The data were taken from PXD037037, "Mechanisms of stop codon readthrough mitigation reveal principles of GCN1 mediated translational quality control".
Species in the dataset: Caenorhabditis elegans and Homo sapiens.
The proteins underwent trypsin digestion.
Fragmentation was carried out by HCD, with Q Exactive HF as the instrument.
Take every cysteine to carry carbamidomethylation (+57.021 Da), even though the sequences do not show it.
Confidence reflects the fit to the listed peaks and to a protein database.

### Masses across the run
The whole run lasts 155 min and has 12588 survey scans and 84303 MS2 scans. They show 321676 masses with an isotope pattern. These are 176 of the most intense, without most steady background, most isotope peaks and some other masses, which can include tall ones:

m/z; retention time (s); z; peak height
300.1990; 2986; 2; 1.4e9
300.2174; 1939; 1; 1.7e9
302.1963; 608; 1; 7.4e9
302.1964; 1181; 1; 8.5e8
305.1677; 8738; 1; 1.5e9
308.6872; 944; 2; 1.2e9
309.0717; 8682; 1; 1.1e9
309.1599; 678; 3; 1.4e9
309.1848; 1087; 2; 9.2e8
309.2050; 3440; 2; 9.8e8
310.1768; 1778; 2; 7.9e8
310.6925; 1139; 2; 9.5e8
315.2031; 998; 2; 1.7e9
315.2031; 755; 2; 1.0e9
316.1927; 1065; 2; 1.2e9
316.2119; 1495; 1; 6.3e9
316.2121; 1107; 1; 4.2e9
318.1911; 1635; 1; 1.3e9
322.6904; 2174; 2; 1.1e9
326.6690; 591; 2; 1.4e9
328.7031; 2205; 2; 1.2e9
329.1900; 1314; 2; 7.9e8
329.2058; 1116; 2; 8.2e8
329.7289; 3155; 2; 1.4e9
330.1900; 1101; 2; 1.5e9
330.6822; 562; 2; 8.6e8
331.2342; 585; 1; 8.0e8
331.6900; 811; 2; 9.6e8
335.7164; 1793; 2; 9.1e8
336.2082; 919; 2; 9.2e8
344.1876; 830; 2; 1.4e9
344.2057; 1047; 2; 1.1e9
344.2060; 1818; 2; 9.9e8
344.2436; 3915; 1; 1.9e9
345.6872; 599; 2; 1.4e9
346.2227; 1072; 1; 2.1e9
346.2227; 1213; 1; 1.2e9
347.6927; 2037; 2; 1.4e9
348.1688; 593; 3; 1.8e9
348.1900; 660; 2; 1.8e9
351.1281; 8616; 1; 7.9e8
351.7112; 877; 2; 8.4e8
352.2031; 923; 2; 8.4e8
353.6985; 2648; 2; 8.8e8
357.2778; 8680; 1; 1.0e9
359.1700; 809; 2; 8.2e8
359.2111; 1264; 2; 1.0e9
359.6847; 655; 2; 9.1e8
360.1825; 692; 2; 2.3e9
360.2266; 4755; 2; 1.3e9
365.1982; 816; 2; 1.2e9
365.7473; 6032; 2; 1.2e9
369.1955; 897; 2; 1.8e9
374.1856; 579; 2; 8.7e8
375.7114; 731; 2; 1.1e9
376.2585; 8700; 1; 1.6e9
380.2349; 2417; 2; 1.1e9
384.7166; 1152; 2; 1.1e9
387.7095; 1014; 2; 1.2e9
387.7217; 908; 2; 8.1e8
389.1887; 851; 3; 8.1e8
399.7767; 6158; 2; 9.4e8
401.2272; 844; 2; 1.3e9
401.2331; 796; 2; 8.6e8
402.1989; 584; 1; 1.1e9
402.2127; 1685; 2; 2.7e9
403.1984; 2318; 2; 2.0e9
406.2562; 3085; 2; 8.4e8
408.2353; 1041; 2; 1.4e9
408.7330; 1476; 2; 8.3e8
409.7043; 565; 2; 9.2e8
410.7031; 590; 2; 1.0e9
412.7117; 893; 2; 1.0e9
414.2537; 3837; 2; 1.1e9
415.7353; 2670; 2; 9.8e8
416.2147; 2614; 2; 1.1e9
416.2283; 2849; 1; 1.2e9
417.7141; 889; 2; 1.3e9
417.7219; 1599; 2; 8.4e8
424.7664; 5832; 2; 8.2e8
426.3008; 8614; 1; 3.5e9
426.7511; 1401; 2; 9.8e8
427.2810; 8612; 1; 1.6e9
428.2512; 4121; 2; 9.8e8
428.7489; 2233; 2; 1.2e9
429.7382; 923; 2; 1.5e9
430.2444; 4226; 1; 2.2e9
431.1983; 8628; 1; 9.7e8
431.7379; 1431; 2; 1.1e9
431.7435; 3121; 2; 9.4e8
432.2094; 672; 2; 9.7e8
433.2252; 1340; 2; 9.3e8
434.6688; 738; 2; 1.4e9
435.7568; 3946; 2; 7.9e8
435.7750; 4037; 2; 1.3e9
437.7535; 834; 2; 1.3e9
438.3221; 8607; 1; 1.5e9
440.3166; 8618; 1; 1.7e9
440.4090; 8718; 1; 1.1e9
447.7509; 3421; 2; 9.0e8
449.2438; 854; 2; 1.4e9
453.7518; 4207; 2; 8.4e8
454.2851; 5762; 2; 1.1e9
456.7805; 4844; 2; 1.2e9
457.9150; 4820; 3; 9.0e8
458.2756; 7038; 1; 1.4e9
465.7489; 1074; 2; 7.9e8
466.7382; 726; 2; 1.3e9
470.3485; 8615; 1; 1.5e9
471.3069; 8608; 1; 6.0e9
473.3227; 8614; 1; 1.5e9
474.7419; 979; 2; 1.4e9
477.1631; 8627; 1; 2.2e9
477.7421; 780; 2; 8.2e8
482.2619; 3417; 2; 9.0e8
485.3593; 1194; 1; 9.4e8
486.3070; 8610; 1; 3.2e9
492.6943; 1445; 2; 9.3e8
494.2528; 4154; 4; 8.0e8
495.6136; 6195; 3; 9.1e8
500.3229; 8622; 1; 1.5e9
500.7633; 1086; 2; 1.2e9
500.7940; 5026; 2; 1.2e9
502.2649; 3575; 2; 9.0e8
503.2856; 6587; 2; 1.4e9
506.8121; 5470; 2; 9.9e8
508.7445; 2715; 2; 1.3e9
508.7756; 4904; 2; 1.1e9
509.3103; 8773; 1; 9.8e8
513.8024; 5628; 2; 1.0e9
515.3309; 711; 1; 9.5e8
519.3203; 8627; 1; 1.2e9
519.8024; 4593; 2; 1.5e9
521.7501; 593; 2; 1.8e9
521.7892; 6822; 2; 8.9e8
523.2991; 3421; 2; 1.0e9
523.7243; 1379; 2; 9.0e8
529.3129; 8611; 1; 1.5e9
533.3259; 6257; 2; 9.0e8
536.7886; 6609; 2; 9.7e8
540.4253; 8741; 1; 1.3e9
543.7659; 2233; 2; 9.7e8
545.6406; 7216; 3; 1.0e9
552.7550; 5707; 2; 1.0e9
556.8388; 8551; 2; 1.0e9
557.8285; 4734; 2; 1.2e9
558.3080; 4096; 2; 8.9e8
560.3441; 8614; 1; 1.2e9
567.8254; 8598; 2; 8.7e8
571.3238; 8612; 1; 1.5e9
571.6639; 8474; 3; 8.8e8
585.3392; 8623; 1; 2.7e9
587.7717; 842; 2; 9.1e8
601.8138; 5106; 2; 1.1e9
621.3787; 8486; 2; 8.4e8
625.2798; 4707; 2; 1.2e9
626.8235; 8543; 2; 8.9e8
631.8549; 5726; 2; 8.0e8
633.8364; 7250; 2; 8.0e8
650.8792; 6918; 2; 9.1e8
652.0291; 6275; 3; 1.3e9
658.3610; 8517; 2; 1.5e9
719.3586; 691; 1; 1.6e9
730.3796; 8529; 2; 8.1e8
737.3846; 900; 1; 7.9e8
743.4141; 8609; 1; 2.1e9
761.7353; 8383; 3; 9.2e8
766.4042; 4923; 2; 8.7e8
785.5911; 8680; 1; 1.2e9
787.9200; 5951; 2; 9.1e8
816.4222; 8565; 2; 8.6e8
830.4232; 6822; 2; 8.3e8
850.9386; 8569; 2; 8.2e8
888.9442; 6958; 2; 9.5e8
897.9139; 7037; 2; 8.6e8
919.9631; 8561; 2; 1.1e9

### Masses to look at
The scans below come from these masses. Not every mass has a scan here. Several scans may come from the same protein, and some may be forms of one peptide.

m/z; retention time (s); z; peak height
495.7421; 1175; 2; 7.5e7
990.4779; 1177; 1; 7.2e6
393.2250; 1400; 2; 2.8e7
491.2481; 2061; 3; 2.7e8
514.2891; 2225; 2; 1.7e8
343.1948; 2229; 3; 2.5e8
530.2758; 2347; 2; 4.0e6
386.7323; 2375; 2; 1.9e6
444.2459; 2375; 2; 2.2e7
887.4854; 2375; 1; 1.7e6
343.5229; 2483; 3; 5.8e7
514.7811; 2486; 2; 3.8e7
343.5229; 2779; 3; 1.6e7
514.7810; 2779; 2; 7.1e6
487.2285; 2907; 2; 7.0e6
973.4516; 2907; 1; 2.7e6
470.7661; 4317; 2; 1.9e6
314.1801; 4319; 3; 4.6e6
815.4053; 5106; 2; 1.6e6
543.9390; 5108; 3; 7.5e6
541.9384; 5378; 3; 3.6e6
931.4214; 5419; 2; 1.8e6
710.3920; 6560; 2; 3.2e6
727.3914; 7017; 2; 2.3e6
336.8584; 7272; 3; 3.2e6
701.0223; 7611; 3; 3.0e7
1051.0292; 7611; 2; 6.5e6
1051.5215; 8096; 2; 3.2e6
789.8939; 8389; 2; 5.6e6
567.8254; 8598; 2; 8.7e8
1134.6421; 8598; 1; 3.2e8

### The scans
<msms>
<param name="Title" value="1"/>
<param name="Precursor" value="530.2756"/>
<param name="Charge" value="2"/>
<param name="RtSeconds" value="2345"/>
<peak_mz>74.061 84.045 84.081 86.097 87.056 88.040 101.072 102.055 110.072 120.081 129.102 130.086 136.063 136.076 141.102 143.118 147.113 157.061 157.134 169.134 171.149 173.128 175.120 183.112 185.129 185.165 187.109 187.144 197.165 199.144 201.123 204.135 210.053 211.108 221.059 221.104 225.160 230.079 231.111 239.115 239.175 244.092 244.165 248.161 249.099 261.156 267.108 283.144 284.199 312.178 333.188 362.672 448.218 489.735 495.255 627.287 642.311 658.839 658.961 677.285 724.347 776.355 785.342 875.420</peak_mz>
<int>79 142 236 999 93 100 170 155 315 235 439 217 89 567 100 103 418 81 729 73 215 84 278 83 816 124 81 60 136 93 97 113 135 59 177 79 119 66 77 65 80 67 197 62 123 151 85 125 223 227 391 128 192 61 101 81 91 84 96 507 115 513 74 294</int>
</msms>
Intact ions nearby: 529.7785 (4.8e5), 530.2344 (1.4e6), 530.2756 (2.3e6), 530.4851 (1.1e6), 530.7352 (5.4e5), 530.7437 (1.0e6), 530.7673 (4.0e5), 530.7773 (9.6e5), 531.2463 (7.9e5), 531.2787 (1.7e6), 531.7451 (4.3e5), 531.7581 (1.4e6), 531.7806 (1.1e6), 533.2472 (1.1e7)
Sequence: ALVVNDDGTR, 99%
Identified fragments:
86.097: Imm-L/I
185.129: b2
157.134: a2
776.355: y7
677.285: y6
333.188: y3
875.420: y8
175.120: y1
284.199: b3
448.218: y4
88.040: Imm-D
87.056: Imm-N
74.061: Imm-T

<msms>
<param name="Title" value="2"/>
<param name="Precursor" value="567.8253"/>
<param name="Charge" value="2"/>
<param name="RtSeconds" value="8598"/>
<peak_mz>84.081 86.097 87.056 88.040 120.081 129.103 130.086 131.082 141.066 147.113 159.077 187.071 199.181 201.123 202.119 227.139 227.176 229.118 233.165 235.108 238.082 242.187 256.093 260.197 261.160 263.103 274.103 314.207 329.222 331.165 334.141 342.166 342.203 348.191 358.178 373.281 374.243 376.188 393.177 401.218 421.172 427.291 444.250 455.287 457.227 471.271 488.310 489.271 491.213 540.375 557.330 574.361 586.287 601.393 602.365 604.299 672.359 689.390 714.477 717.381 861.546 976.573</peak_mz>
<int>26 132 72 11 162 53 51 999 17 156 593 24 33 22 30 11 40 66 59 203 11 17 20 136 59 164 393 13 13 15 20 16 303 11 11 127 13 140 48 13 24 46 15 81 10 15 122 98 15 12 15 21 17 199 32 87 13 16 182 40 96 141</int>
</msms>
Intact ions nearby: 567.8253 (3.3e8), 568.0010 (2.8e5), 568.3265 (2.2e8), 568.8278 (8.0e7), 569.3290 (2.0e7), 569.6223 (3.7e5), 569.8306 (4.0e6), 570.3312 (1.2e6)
Sequence: SADFLLDLLK, 99%
Identified fragments:
131.082: a2
159.077: b2
274.103: b3
342.203: LLD internal
235.108: DF-CO internal
601.393: y5
714.477: y6
263.103: DF internal
120.081: Imm-F
147.113: y1
976.573: y8
376.188: DFL internal
260.197: y2
86.097: Imm-L/I
373.281: y3
488.310: y4
489.271: DFLL internal
861.546: y7
455.287: LLDL internal
229.118: LD internal
233.165: FL-CO internal
261.160: FL internal
129.103: y1-H2O
130.086: y1-NH3
393.177: a4
227.176: LL internal
199.181: LL-CO internal
84.081: Imm-K-NH3
421.172: b4
187.071: AD internal
201.123: LD-CO internal
334.141: ADF internal
256.093: b3-H2O
141.066: b2-H2O
242.187: y2-H2O
374.243: FLL internal
88.040: Imm-D

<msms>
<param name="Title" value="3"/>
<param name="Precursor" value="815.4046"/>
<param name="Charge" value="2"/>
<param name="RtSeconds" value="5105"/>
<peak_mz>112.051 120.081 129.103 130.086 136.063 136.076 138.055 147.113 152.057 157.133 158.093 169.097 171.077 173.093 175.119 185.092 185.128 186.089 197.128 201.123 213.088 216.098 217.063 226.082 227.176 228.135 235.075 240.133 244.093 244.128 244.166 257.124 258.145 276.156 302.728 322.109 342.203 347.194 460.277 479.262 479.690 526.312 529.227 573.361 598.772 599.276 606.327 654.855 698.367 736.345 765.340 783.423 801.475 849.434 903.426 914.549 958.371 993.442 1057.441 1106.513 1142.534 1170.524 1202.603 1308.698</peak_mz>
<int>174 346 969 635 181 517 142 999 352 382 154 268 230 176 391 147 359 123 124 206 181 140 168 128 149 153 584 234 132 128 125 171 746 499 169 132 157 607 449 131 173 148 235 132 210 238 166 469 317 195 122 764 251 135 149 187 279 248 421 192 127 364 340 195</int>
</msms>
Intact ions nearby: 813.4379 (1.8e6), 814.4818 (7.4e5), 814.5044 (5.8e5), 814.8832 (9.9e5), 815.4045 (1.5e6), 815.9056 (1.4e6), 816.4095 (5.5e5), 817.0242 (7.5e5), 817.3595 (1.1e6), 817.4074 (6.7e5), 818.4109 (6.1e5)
Sequence: M[+15.9949]SSPCHIEVILAEK, 99%
Identified fragments:
147.113: y1
129.103: y1-H2O
258.145: y2-H2O
130.086: y1-NH3
347.194: y3
235.075: b2
276.156: y2
654.855: y11^2
460.277: y4
1057.441: b9
157.133: LA-CO internal
1170.524: b10
185.128: LA internal
698.367: y12^2
958.371: b8
801.475: y7
993.442: b9-CH4SO
529.227: b9^2
171.077: b2-CH4SO
1308.698: y11
736.345: PCHIEV internal
914.549: y8
479.690: b8^2
217.063: b2-H2O
606.327: y10^2
342.203: IEV internal
227.176: IL internal
526.312: y9^2
185.092: SP internal
573.361: y5
322.109: b3
479.262: HIEV internal
1142.534: a10
765.340: b7-CH4SO

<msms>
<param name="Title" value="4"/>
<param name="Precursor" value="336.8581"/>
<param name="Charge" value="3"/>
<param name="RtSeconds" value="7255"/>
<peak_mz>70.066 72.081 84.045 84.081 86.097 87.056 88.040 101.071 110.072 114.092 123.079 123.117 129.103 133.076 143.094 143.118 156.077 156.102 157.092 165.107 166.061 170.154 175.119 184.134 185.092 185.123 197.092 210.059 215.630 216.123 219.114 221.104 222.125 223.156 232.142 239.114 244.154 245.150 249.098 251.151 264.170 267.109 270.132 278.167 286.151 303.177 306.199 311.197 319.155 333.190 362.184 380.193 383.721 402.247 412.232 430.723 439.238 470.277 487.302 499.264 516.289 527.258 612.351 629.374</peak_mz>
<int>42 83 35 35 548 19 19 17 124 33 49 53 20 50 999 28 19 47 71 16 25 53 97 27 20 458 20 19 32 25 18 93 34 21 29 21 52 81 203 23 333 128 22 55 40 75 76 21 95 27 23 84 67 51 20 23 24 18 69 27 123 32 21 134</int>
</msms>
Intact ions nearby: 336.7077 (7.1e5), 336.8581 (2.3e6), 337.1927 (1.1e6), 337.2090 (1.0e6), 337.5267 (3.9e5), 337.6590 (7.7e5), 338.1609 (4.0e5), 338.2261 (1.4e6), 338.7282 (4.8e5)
Sequence: IEHINVQR, 99%
Identified fragments:
86.097: Imm-L/I
629.374: y5
110.072: Imm-H
516.289: y4
175.119: y1
380.193: b3
72.081: Imm-V
303.177: y2
383.721: y6^2
402.247: y3
286.151: y2-NH3
84.045: Imm-E-H2O
499.264: y4-NH3
439.238: y7-H2O^2
362.184: b3-H2O
612.351: y5-NH3
87.056: Imm-N
101.071: Imm-Q

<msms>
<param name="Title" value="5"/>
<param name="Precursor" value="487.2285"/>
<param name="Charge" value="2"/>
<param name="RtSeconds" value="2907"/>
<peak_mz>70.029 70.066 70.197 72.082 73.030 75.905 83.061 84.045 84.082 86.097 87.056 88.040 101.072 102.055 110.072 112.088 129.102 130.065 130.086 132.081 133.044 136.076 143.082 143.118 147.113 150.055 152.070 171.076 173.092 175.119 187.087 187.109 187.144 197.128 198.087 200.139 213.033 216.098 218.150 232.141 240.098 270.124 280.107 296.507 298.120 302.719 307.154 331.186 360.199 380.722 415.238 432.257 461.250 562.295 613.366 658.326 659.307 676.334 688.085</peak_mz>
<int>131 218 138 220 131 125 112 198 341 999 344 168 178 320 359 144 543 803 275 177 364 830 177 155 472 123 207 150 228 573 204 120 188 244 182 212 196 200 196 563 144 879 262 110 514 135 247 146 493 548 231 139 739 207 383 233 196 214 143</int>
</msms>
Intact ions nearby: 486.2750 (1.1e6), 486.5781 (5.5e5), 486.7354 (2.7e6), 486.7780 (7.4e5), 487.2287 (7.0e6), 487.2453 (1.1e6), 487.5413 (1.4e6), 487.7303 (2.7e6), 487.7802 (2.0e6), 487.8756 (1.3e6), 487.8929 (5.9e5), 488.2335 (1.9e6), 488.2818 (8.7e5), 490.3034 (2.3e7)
Sequence: [-17.0265]-QWNTTQGR, 99%
Identified fragments:
270.124: a2
461.250: y4
175.119: y1
232.141: y2
298.120: b2
360.199: y3
87.056: Imm-N
280.107: b2-H2O
658.326: y6-H2O
676.334: y6
562.295: y5
84.045: a1
659.307: y6-NH3
101.072: Imm-Q
112.088: Imm-R-NH3

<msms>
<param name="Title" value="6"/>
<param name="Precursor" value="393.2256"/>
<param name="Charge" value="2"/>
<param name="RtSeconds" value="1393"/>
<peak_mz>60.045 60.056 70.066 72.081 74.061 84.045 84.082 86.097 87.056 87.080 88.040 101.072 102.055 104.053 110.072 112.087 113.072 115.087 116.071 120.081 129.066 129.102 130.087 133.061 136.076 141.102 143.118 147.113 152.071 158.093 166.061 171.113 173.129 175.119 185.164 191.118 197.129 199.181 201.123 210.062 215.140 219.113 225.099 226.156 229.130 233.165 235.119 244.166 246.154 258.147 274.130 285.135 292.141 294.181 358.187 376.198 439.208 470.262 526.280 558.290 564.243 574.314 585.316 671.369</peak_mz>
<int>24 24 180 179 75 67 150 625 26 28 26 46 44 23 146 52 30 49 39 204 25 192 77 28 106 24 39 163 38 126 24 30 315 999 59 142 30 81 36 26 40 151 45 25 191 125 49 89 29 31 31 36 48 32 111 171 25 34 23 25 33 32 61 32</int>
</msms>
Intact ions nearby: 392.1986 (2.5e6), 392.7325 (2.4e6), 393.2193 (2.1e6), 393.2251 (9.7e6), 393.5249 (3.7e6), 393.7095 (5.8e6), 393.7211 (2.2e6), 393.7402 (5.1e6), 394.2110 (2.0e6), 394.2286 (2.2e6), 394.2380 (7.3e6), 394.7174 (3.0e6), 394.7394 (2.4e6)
Sequence: no confident match

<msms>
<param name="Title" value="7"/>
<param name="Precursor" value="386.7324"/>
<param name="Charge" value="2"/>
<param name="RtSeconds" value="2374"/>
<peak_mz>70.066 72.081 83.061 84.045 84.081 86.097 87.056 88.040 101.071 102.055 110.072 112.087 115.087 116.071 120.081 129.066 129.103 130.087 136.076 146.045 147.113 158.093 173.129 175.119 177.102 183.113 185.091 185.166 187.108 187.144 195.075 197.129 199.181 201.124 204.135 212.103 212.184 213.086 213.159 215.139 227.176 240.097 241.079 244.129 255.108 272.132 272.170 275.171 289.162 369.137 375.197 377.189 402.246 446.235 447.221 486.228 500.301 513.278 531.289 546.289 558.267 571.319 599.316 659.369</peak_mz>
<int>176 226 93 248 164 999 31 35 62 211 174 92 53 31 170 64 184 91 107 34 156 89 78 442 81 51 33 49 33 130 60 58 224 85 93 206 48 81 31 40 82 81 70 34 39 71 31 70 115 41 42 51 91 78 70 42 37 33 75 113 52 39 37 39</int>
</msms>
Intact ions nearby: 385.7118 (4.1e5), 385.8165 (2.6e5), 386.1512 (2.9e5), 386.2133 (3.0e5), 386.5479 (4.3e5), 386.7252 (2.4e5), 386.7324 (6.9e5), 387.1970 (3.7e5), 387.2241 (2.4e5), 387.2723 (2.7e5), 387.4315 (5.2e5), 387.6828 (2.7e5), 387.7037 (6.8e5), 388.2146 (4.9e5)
Sequence: LLVGDAGK, 99%
Identified fragments:
86.097: Imm-L/I
72.081: Imm-V
199.181: a2
129.103: y1-H2O
84.081: Imm-K-NH3
147.113: y1
546.289: y6
204.135: y2
130.087: y1-NH3
227.176: b2
275.171: y3
447.221: y5
659.369: y7
88.040: Imm-D
187.108: y2-NH3

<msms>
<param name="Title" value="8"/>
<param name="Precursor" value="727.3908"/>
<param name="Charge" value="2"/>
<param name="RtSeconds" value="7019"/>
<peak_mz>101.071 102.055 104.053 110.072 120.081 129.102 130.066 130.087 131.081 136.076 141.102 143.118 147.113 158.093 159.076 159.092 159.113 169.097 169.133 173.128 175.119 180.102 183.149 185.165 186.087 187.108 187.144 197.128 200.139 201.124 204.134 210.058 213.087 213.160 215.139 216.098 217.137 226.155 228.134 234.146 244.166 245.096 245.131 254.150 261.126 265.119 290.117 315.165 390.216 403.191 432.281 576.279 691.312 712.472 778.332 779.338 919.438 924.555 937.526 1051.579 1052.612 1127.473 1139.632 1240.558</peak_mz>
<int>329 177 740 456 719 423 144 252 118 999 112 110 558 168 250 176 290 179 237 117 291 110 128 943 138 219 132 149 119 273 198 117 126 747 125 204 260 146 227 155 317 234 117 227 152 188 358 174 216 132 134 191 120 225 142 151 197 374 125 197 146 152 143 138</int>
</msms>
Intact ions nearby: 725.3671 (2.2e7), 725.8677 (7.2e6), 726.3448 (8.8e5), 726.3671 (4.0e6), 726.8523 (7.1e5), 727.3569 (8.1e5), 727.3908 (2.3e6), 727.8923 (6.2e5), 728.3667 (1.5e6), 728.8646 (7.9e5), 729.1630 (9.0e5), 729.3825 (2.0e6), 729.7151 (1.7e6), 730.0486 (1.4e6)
Sequence: SAMINGYTAIALTK, 90%
Identified fragments:
136.076: Imm-Y
104.053: Imm-M
147.113: y1
129.102: y1-H2O
290.117: b3
130.087: y1-NH3
159.076: b2
1051.579: y10
432.281: y4
937.526: y9
131.081: a2

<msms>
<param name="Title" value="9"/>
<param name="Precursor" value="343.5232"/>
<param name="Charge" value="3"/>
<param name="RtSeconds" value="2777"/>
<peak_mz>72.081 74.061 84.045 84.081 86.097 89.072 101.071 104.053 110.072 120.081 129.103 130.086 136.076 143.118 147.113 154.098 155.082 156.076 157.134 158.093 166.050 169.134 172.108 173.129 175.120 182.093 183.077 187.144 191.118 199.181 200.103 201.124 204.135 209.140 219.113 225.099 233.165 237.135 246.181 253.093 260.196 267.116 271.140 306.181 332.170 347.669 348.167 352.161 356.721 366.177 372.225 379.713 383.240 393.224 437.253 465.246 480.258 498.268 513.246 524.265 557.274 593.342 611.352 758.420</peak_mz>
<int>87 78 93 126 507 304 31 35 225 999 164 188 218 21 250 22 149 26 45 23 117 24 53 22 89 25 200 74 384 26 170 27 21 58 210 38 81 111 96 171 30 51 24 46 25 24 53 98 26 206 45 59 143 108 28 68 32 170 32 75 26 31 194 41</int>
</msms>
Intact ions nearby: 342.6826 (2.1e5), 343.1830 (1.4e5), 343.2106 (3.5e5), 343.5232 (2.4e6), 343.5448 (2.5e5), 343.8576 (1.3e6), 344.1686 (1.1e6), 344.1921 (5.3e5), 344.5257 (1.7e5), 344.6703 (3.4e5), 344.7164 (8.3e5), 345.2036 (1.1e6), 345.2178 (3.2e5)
Sequence: AQAFLN[+0.9840]HVK, 99%
Identified fragments:
120.081: Imm-F
86.097: Imm-L/I
191.118: AF-CO internal
147.113: y1
110.072: Imm-H
219.113: AF internal
366.177: LN[+0.9840]H internal
183.077: b2-NH3
611.352: y5
130.086: y1-NH3
253.093: N[+0.9840]H internal
498.268: y4
200.103: b2
129.103: y1-H2O
383.240: y3
84.081: Imm-K-NH3
237.135: HV internal
352.161: N[+0.9840]HV internal
246.181: y2
84.045: Imm-Q-NH3
72.081: Imm-V
74.061: y1^2
465.246: LN[+0.9840]HV internal
379.713: y6^2
209.140: HV-CO internal
172.108: a2
306.181: y5^2
758.420: y6
225.099: N[+0.9840]H-CO internal
513.246: FLN[+0.9840]H internal
480.258: y4-H2O
101.071: Imm-Q
182.093: b2-H2O
271.140: b3

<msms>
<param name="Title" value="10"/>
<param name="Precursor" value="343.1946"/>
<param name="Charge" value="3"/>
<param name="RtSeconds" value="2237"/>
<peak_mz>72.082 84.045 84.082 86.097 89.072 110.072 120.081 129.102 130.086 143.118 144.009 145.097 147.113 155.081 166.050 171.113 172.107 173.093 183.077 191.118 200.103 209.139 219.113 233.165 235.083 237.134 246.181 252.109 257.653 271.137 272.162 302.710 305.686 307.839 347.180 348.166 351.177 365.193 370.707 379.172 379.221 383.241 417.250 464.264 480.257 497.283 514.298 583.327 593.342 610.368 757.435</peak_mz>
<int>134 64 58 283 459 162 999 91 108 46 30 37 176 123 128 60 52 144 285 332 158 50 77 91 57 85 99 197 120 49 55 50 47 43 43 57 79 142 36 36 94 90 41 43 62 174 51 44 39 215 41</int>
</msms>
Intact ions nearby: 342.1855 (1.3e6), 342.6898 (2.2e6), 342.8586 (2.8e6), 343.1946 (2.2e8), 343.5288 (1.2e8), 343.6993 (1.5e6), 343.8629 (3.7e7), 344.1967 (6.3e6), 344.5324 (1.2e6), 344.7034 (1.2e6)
Against scan 9, this peptide measures about 0.99 Da lighter. Shared peaks include scan 9's b2, b3, y1, y2 and y3. Moved by the same mass, divided by the ion's charge: scan 9's y4 to 497.283, y5 to 610.368, y5^2 to 305.686, y6 to 757.435, y6^2 to 379.221.
Sequence: AQAFLNHVK, 99%
Identified fragments:
120.081: Imm-F
191.118: AF-CO internal
183.077: b2-NH3
86.097: Imm-L/I
610.368: y5
252.109: NH internal
147.113: y1
497.283: y4
110.072: Imm-H
200.103: b2
365.193: LNH internal
72.082: Imm-V
130.086: y1-NH3
246.181: y2
379.221: y6^2
129.102: y1-H2O
383.241: y3
237.134: HV internal
351.177: NHV internal
219.113: AF internal
84.045: Imm-Q-NH3
480.257: y4-NH3
84.082: Imm-K-NH3
172.107: a2
209.139: HV-CO internal
271.137: b3
305.686: y5^2
464.264: LNHV internal
757.435: y6
593.342: y5-NH3
370.707: y6-NH3^2

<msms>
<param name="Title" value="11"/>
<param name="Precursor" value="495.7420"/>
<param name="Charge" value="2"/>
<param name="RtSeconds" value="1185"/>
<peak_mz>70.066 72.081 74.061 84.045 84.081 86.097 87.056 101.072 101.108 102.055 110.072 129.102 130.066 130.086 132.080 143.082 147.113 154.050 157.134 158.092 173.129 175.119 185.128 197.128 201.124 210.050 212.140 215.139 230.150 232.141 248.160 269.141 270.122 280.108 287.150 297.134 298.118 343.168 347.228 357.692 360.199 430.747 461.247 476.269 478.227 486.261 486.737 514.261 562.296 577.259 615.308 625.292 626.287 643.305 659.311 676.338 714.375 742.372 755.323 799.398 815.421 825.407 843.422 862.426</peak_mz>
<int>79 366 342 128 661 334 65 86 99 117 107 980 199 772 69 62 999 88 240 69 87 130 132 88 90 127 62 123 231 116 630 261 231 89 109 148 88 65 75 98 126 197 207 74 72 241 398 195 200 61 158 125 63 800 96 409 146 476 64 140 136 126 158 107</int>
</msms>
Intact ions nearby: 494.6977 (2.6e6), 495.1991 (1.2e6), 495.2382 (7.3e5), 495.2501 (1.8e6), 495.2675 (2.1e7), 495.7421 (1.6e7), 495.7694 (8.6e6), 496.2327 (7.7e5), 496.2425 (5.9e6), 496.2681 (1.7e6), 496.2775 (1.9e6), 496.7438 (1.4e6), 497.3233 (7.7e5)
Relative to scan 5, this peptide measures about 17.03 Da heavier. Shared peaks include that scan's y1, y2, y3, y4, y5 and y6.
Sequence: QWNTTQGR, 99%
Identified fragments:
676.338: y6
486.737: precursor-H2O^2
74.061: Imm-T
461.247: y4
562.296: y5
297.134: b2-H2O
175.119: y1
84.045: Imm-Q-NH3
360.199: y3
232.141: y2
287.150: a2
659.311: y6-NH3
298.118: b2-NH3
101.072: a1
158.092: y1-NH3
87.056: Imm-N

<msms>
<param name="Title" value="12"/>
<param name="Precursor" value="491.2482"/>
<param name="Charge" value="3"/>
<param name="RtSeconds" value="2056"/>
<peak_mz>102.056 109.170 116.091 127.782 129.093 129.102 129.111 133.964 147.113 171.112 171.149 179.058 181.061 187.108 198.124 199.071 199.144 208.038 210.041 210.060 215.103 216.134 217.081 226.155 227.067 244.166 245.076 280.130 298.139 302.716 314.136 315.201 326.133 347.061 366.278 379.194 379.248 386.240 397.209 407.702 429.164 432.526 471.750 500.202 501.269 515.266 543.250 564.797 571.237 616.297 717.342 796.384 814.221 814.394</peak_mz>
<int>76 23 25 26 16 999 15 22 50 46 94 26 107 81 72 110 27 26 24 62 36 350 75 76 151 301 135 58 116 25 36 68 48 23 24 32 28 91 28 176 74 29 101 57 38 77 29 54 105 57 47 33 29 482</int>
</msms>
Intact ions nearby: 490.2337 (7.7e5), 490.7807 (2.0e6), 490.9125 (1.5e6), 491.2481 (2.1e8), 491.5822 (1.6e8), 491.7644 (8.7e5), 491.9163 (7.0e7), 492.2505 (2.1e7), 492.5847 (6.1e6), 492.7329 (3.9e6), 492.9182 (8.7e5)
Sequence: EDVVSKPTDDAAPK, 99%
Identified fragments:
129.102: y1-H2O
814.394: y8
216.134: SK internal
244.166: y2
407.702: y8^2
227.067: b2-H2O
245.076: b2
571.237: PTDDAA internal
471.750: y9^2
171.149: VV-CO internal
386.240: y4
187.108: VS internal
515.266: y10^2
226.155: y2-H2O
102.056: a1
217.081: a2
429.164: PTDD internal
198.124: SK-H2O internal
315.201: y3
500.202: PTDDA internal
616.297: y6
564.797: y11^2
147.113: y1
326.133: b3-H2O
717.342: y7
501.269: y5
314.136: PTD internal
215.103: DV internal
796.384: y8-H2O
199.144: VV internal

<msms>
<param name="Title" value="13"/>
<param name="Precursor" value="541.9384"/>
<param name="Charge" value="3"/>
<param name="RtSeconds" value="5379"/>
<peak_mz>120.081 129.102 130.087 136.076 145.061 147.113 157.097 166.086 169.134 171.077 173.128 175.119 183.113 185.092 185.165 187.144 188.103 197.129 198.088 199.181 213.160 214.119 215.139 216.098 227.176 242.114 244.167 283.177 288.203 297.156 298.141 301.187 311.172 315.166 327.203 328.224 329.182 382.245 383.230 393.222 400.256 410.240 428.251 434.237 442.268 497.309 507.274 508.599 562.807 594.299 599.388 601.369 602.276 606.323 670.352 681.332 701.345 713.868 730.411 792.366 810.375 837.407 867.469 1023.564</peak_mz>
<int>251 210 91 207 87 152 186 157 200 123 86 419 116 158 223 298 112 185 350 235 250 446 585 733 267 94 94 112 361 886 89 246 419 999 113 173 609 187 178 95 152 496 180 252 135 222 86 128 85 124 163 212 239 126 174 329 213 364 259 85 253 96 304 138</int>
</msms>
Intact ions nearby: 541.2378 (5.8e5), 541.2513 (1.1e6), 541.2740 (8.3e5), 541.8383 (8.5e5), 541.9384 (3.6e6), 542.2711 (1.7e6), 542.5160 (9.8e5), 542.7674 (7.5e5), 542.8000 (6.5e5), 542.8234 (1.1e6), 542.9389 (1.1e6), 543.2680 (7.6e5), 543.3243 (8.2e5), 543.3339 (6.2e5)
Sequence: VM[+15.9949]HFAVIESSNFAR, 90%
Identified fragments:
175.119: y1
681.332: y6
810.375: y7
120.081: Imm-F
602.276: b5
701.345: b6
594.299: y5
183.113: b2-CH4SO
393.222: y3
792.366: y7-H2O

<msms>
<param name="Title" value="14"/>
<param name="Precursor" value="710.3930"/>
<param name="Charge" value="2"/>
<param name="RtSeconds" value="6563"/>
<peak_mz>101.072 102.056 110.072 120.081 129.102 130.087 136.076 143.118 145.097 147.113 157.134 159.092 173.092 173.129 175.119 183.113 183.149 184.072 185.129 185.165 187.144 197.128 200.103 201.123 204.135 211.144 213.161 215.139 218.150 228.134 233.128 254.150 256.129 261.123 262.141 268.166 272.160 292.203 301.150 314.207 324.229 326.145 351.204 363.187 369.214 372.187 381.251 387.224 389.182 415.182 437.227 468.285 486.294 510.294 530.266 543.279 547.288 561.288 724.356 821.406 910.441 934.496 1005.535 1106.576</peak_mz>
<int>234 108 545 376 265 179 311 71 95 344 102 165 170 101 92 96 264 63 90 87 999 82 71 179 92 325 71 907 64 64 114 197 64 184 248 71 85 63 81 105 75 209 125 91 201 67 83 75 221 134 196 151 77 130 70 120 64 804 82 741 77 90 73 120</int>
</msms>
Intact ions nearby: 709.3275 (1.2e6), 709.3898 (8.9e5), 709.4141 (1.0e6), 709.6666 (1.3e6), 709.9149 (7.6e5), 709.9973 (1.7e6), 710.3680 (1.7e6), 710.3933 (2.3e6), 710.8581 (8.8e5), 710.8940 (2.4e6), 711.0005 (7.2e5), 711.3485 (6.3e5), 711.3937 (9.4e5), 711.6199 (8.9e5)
Sequence: TLVTAIPYPTTDK, 99%
Identified fragments:
187.144: a2
215.139: b2
561.288: y5
821.406: y7
147.113: y1
211.144: IP internal
136.076: Imm-Y
129.102: y1-H2O
183.149: IP-CO internal
262.141: y2
254.150: VTA-H2O internal
261.123: PY internal
201.123: VT internal
130.087: y1-NH3
173.092: TA internal
468.285: b5-H2O
415.182: PTTD internal
543.279: y5-H2O
1106.576: y10
233.128: PY-CO internal
314.207: b3
157.134: AI-CO internal
173.129: VT-CO internal
183.113: VT-H2O internal
145.097: TA-CO internal
363.187: y3
185.129: AI internal
934.496: y8
185.165: LV-CO internal
272.160: VTA internal
724.356: y6
197.128: b2-H2O
486.294: b5
1005.535: y9
213.161: LV internal

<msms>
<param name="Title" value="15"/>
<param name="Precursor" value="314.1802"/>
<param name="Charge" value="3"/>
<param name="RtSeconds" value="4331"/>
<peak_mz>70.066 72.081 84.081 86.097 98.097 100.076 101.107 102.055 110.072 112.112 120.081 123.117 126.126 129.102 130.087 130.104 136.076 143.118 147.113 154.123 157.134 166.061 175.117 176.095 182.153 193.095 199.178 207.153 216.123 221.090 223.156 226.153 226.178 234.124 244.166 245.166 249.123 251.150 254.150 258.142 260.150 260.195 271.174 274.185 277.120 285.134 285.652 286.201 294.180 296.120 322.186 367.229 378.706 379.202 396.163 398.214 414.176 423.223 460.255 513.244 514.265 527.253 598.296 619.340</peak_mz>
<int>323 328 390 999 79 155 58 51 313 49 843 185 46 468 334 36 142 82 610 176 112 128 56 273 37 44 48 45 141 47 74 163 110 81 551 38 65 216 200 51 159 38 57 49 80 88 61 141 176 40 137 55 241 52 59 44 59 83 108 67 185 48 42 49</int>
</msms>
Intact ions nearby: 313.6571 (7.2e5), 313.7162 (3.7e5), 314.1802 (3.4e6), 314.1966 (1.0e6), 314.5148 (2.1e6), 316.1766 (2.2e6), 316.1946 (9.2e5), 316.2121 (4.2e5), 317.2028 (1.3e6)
Sequence: ALHFEVPK, 99%
Identified fragments:
86.097: Imm-L/I
120.081: Imm-F
147.113: y1
244.166: y2
129.102: y1-H2O
84.081: Imm-K-NH3
130.087: y1-NH3
72.081: Imm-V
70.066: Imm-P
110.072: Imm-H
378.706: y6^2
251.150: LH internal
226.153: y2-H2O
322.186: b3
157.134: a2
285.134: HF internal
277.120: FE internal
223.156: LH-CO internal
513.244: HFEV internal
249.123: FE-CO internal
414.176: HFE internal
396.163: HFE-H2O internal
101.107: Imm-K
102.055: Imm-E
619.340: y5
598.296: b5

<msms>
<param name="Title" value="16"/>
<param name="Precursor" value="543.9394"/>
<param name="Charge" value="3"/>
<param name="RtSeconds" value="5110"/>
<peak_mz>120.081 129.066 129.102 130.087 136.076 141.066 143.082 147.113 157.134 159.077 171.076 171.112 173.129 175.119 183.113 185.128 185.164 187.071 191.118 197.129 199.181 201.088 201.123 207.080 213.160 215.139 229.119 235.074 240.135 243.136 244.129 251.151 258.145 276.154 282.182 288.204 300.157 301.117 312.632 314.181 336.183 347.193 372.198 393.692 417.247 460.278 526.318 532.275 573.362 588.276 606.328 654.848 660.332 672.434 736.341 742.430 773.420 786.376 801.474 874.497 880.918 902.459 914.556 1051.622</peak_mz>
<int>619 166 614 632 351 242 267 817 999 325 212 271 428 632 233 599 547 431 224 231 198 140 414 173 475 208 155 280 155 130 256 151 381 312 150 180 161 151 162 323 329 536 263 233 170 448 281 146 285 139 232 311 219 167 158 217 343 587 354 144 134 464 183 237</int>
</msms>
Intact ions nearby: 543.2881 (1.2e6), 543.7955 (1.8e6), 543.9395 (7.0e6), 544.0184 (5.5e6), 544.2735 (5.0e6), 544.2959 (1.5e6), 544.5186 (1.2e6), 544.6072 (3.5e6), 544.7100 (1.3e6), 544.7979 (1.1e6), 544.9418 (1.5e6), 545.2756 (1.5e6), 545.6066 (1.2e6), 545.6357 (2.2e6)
Same neutral mass as scan 3, at another charge and at about the same time. Shared peaks include that scan's y3, y4, y5, y7, y8, y9^2, y10^2 and y11^2.
Sequence: M[+15.9949]SSPCHIEVILAEK, 99%
Identified fragments:
147.113: y1
130.087: y1-NH3
129.102: y1-H2O
347.193: y3
460.278: y4
258.145: y2-H2O
801.474: y7
276.154: y2
654.848: y11^2
573.362: y5
526.318: y9^2
235.074: b2
1051.622: y9
606.328: y10^2
171.076: b2-CH4SO
914.556: y8
207.080: a2
672.434: y6

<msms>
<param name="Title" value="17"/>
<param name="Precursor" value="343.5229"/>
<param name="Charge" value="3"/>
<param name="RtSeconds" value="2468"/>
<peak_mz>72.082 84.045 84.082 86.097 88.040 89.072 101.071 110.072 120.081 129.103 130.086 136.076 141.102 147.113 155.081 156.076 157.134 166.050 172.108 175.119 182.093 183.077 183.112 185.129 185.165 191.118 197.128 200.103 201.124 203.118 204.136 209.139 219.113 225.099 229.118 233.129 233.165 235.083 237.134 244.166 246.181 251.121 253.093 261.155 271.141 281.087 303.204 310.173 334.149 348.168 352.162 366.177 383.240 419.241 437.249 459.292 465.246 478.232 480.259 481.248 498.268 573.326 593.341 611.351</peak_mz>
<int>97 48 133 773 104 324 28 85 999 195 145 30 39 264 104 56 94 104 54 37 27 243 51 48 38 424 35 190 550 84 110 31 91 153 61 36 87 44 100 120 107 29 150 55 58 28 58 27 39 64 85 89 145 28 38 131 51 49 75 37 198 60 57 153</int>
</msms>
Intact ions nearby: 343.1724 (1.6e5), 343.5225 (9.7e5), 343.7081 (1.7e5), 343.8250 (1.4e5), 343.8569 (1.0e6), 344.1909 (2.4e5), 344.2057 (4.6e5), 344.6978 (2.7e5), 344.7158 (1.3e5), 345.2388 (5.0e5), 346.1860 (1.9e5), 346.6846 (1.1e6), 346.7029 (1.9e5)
The same precursor as scan 9, but 5 min earlier. Recurring here: scan 9's b2, b3, y1, y2, y3, y4 and y5.
Sequence: AQAFLN[+0.9840]HVK, 99%
Identified fragments:
120.081: Imm-F
86.097: Imm-L/I
201.124: LN[+0.9840]-CO internal
191.118: AF-CO internal
147.113: y1
183.077: b2-NH3
498.268: y4
129.103: y1-H2O
200.103: b2
225.099: N[+0.9840]H-CO internal
611.351: y5
253.093: N[+0.9840]H internal
130.086: y1-NH3
383.240: y3
84.082: Imm-K-NH3
246.181: y2
237.134: HV internal
72.082: Imm-V
219.113: AF internal
366.177: LN[+0.9840]H internal
110.072: Imm-H
352.162: N[+0.9840]HV internal
480.259: y4-H2O
229.118: LN[+0.9840] internal
271.141: b3
172.108: a2
465.246: LN[+0.9840]HV internal
84.045: Imm-Q-NH3
209.139: HV-CO internal
101.071: Imm-Q
182.093: b2-H2O

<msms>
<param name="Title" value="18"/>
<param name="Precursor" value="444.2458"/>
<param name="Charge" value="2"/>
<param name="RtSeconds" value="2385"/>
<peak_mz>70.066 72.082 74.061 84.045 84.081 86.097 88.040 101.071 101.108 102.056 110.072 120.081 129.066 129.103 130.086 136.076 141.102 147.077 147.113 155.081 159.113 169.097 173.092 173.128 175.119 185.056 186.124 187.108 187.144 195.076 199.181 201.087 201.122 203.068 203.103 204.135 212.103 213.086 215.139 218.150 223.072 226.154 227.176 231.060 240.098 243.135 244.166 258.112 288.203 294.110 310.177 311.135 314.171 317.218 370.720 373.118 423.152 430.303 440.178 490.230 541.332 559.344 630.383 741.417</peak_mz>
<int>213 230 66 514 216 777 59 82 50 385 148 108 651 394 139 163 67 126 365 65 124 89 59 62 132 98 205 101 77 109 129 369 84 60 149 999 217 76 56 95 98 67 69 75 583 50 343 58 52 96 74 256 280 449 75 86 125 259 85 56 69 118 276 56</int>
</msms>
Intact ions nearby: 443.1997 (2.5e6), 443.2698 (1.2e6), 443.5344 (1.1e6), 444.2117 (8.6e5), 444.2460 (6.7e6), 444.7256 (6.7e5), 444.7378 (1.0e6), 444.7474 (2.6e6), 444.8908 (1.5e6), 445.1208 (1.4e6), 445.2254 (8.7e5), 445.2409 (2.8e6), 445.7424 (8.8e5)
Sequence: EQAELLGK, 99%
Identified fragments:
204.135: y2
86.097: Imm-L/I
240.098: b2-H2O
84.045: Imm-E-H2O
317.218: y3
129.103: y1-H2O
102.056: a1
201.087: AE internal
147.113: y1
314.171: AEL internal
630.383: y6
430.303: y4
311.135: b3-H2O
84.081: Imm-K-NH3
186.124: y2-H2O
130.086: y1-NH3
199.181: LL-CO internal
559.344: y5
187.108: y2-NH3
440.178: b4-H2O
101.071: Imm-Q
370.720: y7-H2O^2
541.332: y5-H2O
227.176: LL internal
173.092: AE-CO internal
258.112: b2
215.139: EL-CO internal
741.417: y7-NH3
101.108: Imm-K
243.135: EL internal

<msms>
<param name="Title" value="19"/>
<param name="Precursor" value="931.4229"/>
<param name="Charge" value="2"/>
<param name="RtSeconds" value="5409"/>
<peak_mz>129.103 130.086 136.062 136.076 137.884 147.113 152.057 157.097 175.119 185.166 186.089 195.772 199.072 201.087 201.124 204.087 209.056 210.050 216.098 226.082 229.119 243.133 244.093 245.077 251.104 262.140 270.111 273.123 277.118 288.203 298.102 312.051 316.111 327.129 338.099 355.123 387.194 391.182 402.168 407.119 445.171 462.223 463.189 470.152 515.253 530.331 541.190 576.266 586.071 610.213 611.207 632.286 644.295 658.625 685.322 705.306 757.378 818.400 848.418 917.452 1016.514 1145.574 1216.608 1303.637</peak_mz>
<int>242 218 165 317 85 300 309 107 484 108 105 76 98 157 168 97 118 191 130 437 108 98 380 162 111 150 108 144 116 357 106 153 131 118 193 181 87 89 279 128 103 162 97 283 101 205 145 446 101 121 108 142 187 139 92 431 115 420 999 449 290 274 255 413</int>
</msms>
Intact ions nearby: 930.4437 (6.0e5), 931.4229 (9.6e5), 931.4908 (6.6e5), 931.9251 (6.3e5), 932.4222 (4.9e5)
Sequence: ENEDASAEVVIENAEDK, 99%
Identified fragments:
917.452: y8
576.266: y5
226.082: b2-H2O
705.306: y6
1303.637: y12
244.093: b2
147.113: y1
470.152: b4-H2O
1145.574: y10
1216.608: y11
129.103: y1-H2O
130.086: y1-NH3
355.123: b3-H2O
201.124: EV-CO internal
462.223: y4
245.077: ED internal
201.087: AE internal
262.140: y2
541.190: b5-H2O
316.111: EDA internal
216.098: a2
229.119: EV internal
298.102: EDA-H2O internal
186.089: NA internal
243.133: IE internal
391.182: y3

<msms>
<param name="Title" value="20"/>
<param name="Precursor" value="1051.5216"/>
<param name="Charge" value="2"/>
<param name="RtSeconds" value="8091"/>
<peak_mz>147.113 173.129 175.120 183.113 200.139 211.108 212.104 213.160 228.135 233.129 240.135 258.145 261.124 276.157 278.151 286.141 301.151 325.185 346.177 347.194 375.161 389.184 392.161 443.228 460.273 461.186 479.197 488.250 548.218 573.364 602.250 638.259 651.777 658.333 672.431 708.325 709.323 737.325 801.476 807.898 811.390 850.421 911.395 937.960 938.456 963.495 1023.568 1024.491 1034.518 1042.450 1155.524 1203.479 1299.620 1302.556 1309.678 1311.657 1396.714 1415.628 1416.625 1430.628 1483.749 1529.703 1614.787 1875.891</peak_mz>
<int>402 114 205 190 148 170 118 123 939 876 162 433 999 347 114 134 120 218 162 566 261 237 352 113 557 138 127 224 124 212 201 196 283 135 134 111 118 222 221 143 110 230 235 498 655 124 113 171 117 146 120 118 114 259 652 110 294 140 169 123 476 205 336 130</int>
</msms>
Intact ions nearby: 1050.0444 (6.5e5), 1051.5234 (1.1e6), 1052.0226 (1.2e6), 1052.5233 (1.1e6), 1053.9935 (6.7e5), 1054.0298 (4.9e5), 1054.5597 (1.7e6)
Sequence: unknown

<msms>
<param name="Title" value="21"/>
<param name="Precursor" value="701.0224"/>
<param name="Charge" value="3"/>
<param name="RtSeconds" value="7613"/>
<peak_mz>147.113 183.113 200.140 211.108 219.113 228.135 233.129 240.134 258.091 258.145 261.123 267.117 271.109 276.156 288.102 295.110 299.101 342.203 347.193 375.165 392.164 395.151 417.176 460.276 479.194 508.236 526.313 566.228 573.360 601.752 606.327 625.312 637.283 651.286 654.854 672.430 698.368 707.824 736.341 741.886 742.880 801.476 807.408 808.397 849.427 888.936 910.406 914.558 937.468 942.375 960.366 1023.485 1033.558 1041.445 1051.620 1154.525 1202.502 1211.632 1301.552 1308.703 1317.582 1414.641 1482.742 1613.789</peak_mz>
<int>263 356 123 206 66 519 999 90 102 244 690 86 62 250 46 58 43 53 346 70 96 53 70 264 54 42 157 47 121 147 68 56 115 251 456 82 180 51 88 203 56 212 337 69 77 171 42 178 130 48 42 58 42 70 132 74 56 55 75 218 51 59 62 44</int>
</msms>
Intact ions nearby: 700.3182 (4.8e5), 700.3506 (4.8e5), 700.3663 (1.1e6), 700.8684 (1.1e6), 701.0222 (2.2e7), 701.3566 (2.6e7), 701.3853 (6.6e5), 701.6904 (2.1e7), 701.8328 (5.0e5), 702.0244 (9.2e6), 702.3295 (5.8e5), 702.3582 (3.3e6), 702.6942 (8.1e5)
Against scan 16, this peptide measures about 471.25 Da heavier. Shared peaks include scan 16's y5, y6, y7, y8, y9, y9^2, y10^2 and y11^2.
Sequence: INPYMSSPCHIEVILAEK, 99%
Identified fragments:
233.129: PY-CO internal
261.123: PY internal
228.135: b2
654.854: y11^2
347.193: y3
807.408: y14^2
460.276: y4
147.113: y1
276.156: y2
258.145: y2-H2O
1308.703: y11
801.476: y7
211.108: b2-NH3
741.886: y13^2
698.368: y12^2
914.558: y8
888.936: y15^2
526.313: y9^2
1051.620: y9
937.468: y16^2
200.140: a2
573.360: y5
258.091: PC internal
392.164: PYM internal
736.341: PCHIEV internal
267.117: YM-CO internal
672.430: y6
375.165: NPY internal
606.327: y10^2
295.110: YM internal
625.312: y16^3
1211.632: y10
479.194: PYMS internal
395.151: PCH internal
342.203: IEV internal
566.228: PYMSS internal
1613.789: y14
508.236: PCHI internal

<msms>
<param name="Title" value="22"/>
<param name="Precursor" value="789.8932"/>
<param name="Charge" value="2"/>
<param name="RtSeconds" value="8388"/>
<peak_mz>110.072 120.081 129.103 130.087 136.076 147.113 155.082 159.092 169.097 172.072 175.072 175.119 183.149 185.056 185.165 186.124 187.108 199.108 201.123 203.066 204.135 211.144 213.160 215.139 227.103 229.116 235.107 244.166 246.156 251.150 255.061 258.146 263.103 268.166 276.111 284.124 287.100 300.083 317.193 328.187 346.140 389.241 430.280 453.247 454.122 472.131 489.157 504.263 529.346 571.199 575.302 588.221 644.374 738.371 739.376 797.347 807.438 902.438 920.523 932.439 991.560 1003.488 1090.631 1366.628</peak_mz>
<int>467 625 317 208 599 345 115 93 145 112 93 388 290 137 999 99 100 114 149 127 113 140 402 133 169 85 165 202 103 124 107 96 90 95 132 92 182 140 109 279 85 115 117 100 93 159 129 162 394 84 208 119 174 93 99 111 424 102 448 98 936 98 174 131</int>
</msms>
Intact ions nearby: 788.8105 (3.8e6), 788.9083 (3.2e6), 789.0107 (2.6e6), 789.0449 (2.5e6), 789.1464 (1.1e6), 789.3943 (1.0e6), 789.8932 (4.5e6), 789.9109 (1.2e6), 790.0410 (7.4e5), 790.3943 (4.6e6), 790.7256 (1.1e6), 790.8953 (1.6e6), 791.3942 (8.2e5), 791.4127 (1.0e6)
Sequence: DSDGNVALYDVLAAR, 99%
Identified fragments:
991.560: y9
136.076: Imm-Y
920.523: y8
807.438: y7
529.346: y5
175.119: y1
328.187: DVL internal
287.100: DGN internal
1090.631: y10
644.374: y6
472.131: b5-NH3
300.083: b3-H2O
185.056: b2-H2O
489.157: b5
203.066: b2
588.221: b6
430.280: y4
317.193: y3
246.156: y2
175.072: a2
571.199: b6-NH3

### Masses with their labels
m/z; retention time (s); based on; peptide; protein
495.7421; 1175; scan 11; QWNTTQGR; rpl-17
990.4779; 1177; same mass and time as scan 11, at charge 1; QWNTTQGR; rpl-17
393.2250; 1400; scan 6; unlabelled; -
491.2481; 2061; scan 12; EDVVSKPTDDAAPK; rpl-17
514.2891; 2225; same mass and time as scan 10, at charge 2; AQAFLNHVK; rpl-17
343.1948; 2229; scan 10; AQAFLNHVK; rpl-17
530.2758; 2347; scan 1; ALVVNDDGTR; wdr-48
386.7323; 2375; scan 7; LLVGDAGK; wdr-48
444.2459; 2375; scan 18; EQAELLGK; pgam-5
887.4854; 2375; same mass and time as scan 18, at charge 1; EQAELLGK; pgam-5
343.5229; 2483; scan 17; AQAFLN[+0.9840]HVK; rpl-17
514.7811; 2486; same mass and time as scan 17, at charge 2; AQAFLN[+0.9840]HVK; rpl-17
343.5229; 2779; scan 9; AQAFLN[+0.9840]HVK; rpl-17
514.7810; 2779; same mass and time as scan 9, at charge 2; AQAFLN[+0.9840]HVK; rpl-17
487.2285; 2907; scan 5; [-17.0265]-QWNTTQGR; rpl-17
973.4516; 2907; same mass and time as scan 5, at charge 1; [-17.0265]-QWNTTQGR; rpl-17
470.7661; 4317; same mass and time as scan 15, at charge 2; ALHFEVPK; npp-5
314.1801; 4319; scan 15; ALHFEVPK; npp-5
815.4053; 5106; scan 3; M[+15.9949]SSPCHIEVILAEK; rpl-17
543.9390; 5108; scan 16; M[+15.9949]SSPCHIEVILAEK; rpl-17
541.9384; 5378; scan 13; VM[+15.9949]HFAVIESSNFAR; aly-2
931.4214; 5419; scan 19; ENEDASAEVVIENAEDK; ppm-1.G
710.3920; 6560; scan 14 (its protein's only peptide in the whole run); TLVTAIPYPTTDK; VWFA domain-containing protein (Q22579) (rests on one peptide)
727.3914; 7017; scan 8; SAMINGYTAIALTK; adss-1
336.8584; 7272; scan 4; IEHINVQR; rpl-17
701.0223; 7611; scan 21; INPYMSSPCHIEVILAEK; rpl-17
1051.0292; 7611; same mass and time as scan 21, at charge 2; INPYMSSPCHIEVILAEK; rpl-17
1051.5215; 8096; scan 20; unlabelled; -
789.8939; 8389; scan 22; DSDGNVALYDVLAAR; wdr-48
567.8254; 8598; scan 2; SADFLLDLLK; rpl-17
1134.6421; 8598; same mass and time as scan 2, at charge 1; SADFLLDLLK; rpl-17

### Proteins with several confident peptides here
- Scans 1, 7 and 22: 3 peptides of WD repeat-containing protein 48 homolog (wdr-48, Q20059). These scans cover residues 225-234, 410-424 and 549-556 of its 683 residues.
- Scans 2, 3, 4, 5, 9, 10, 11, 12, 16, 17 and 21: 7 peptides of Large ribosomal subunit protein uL22 (rpl-17, Q9BL19). These scans cover residues 46-54, 77-84, 89-98, 116-123 and 138-169 of its 187 residues.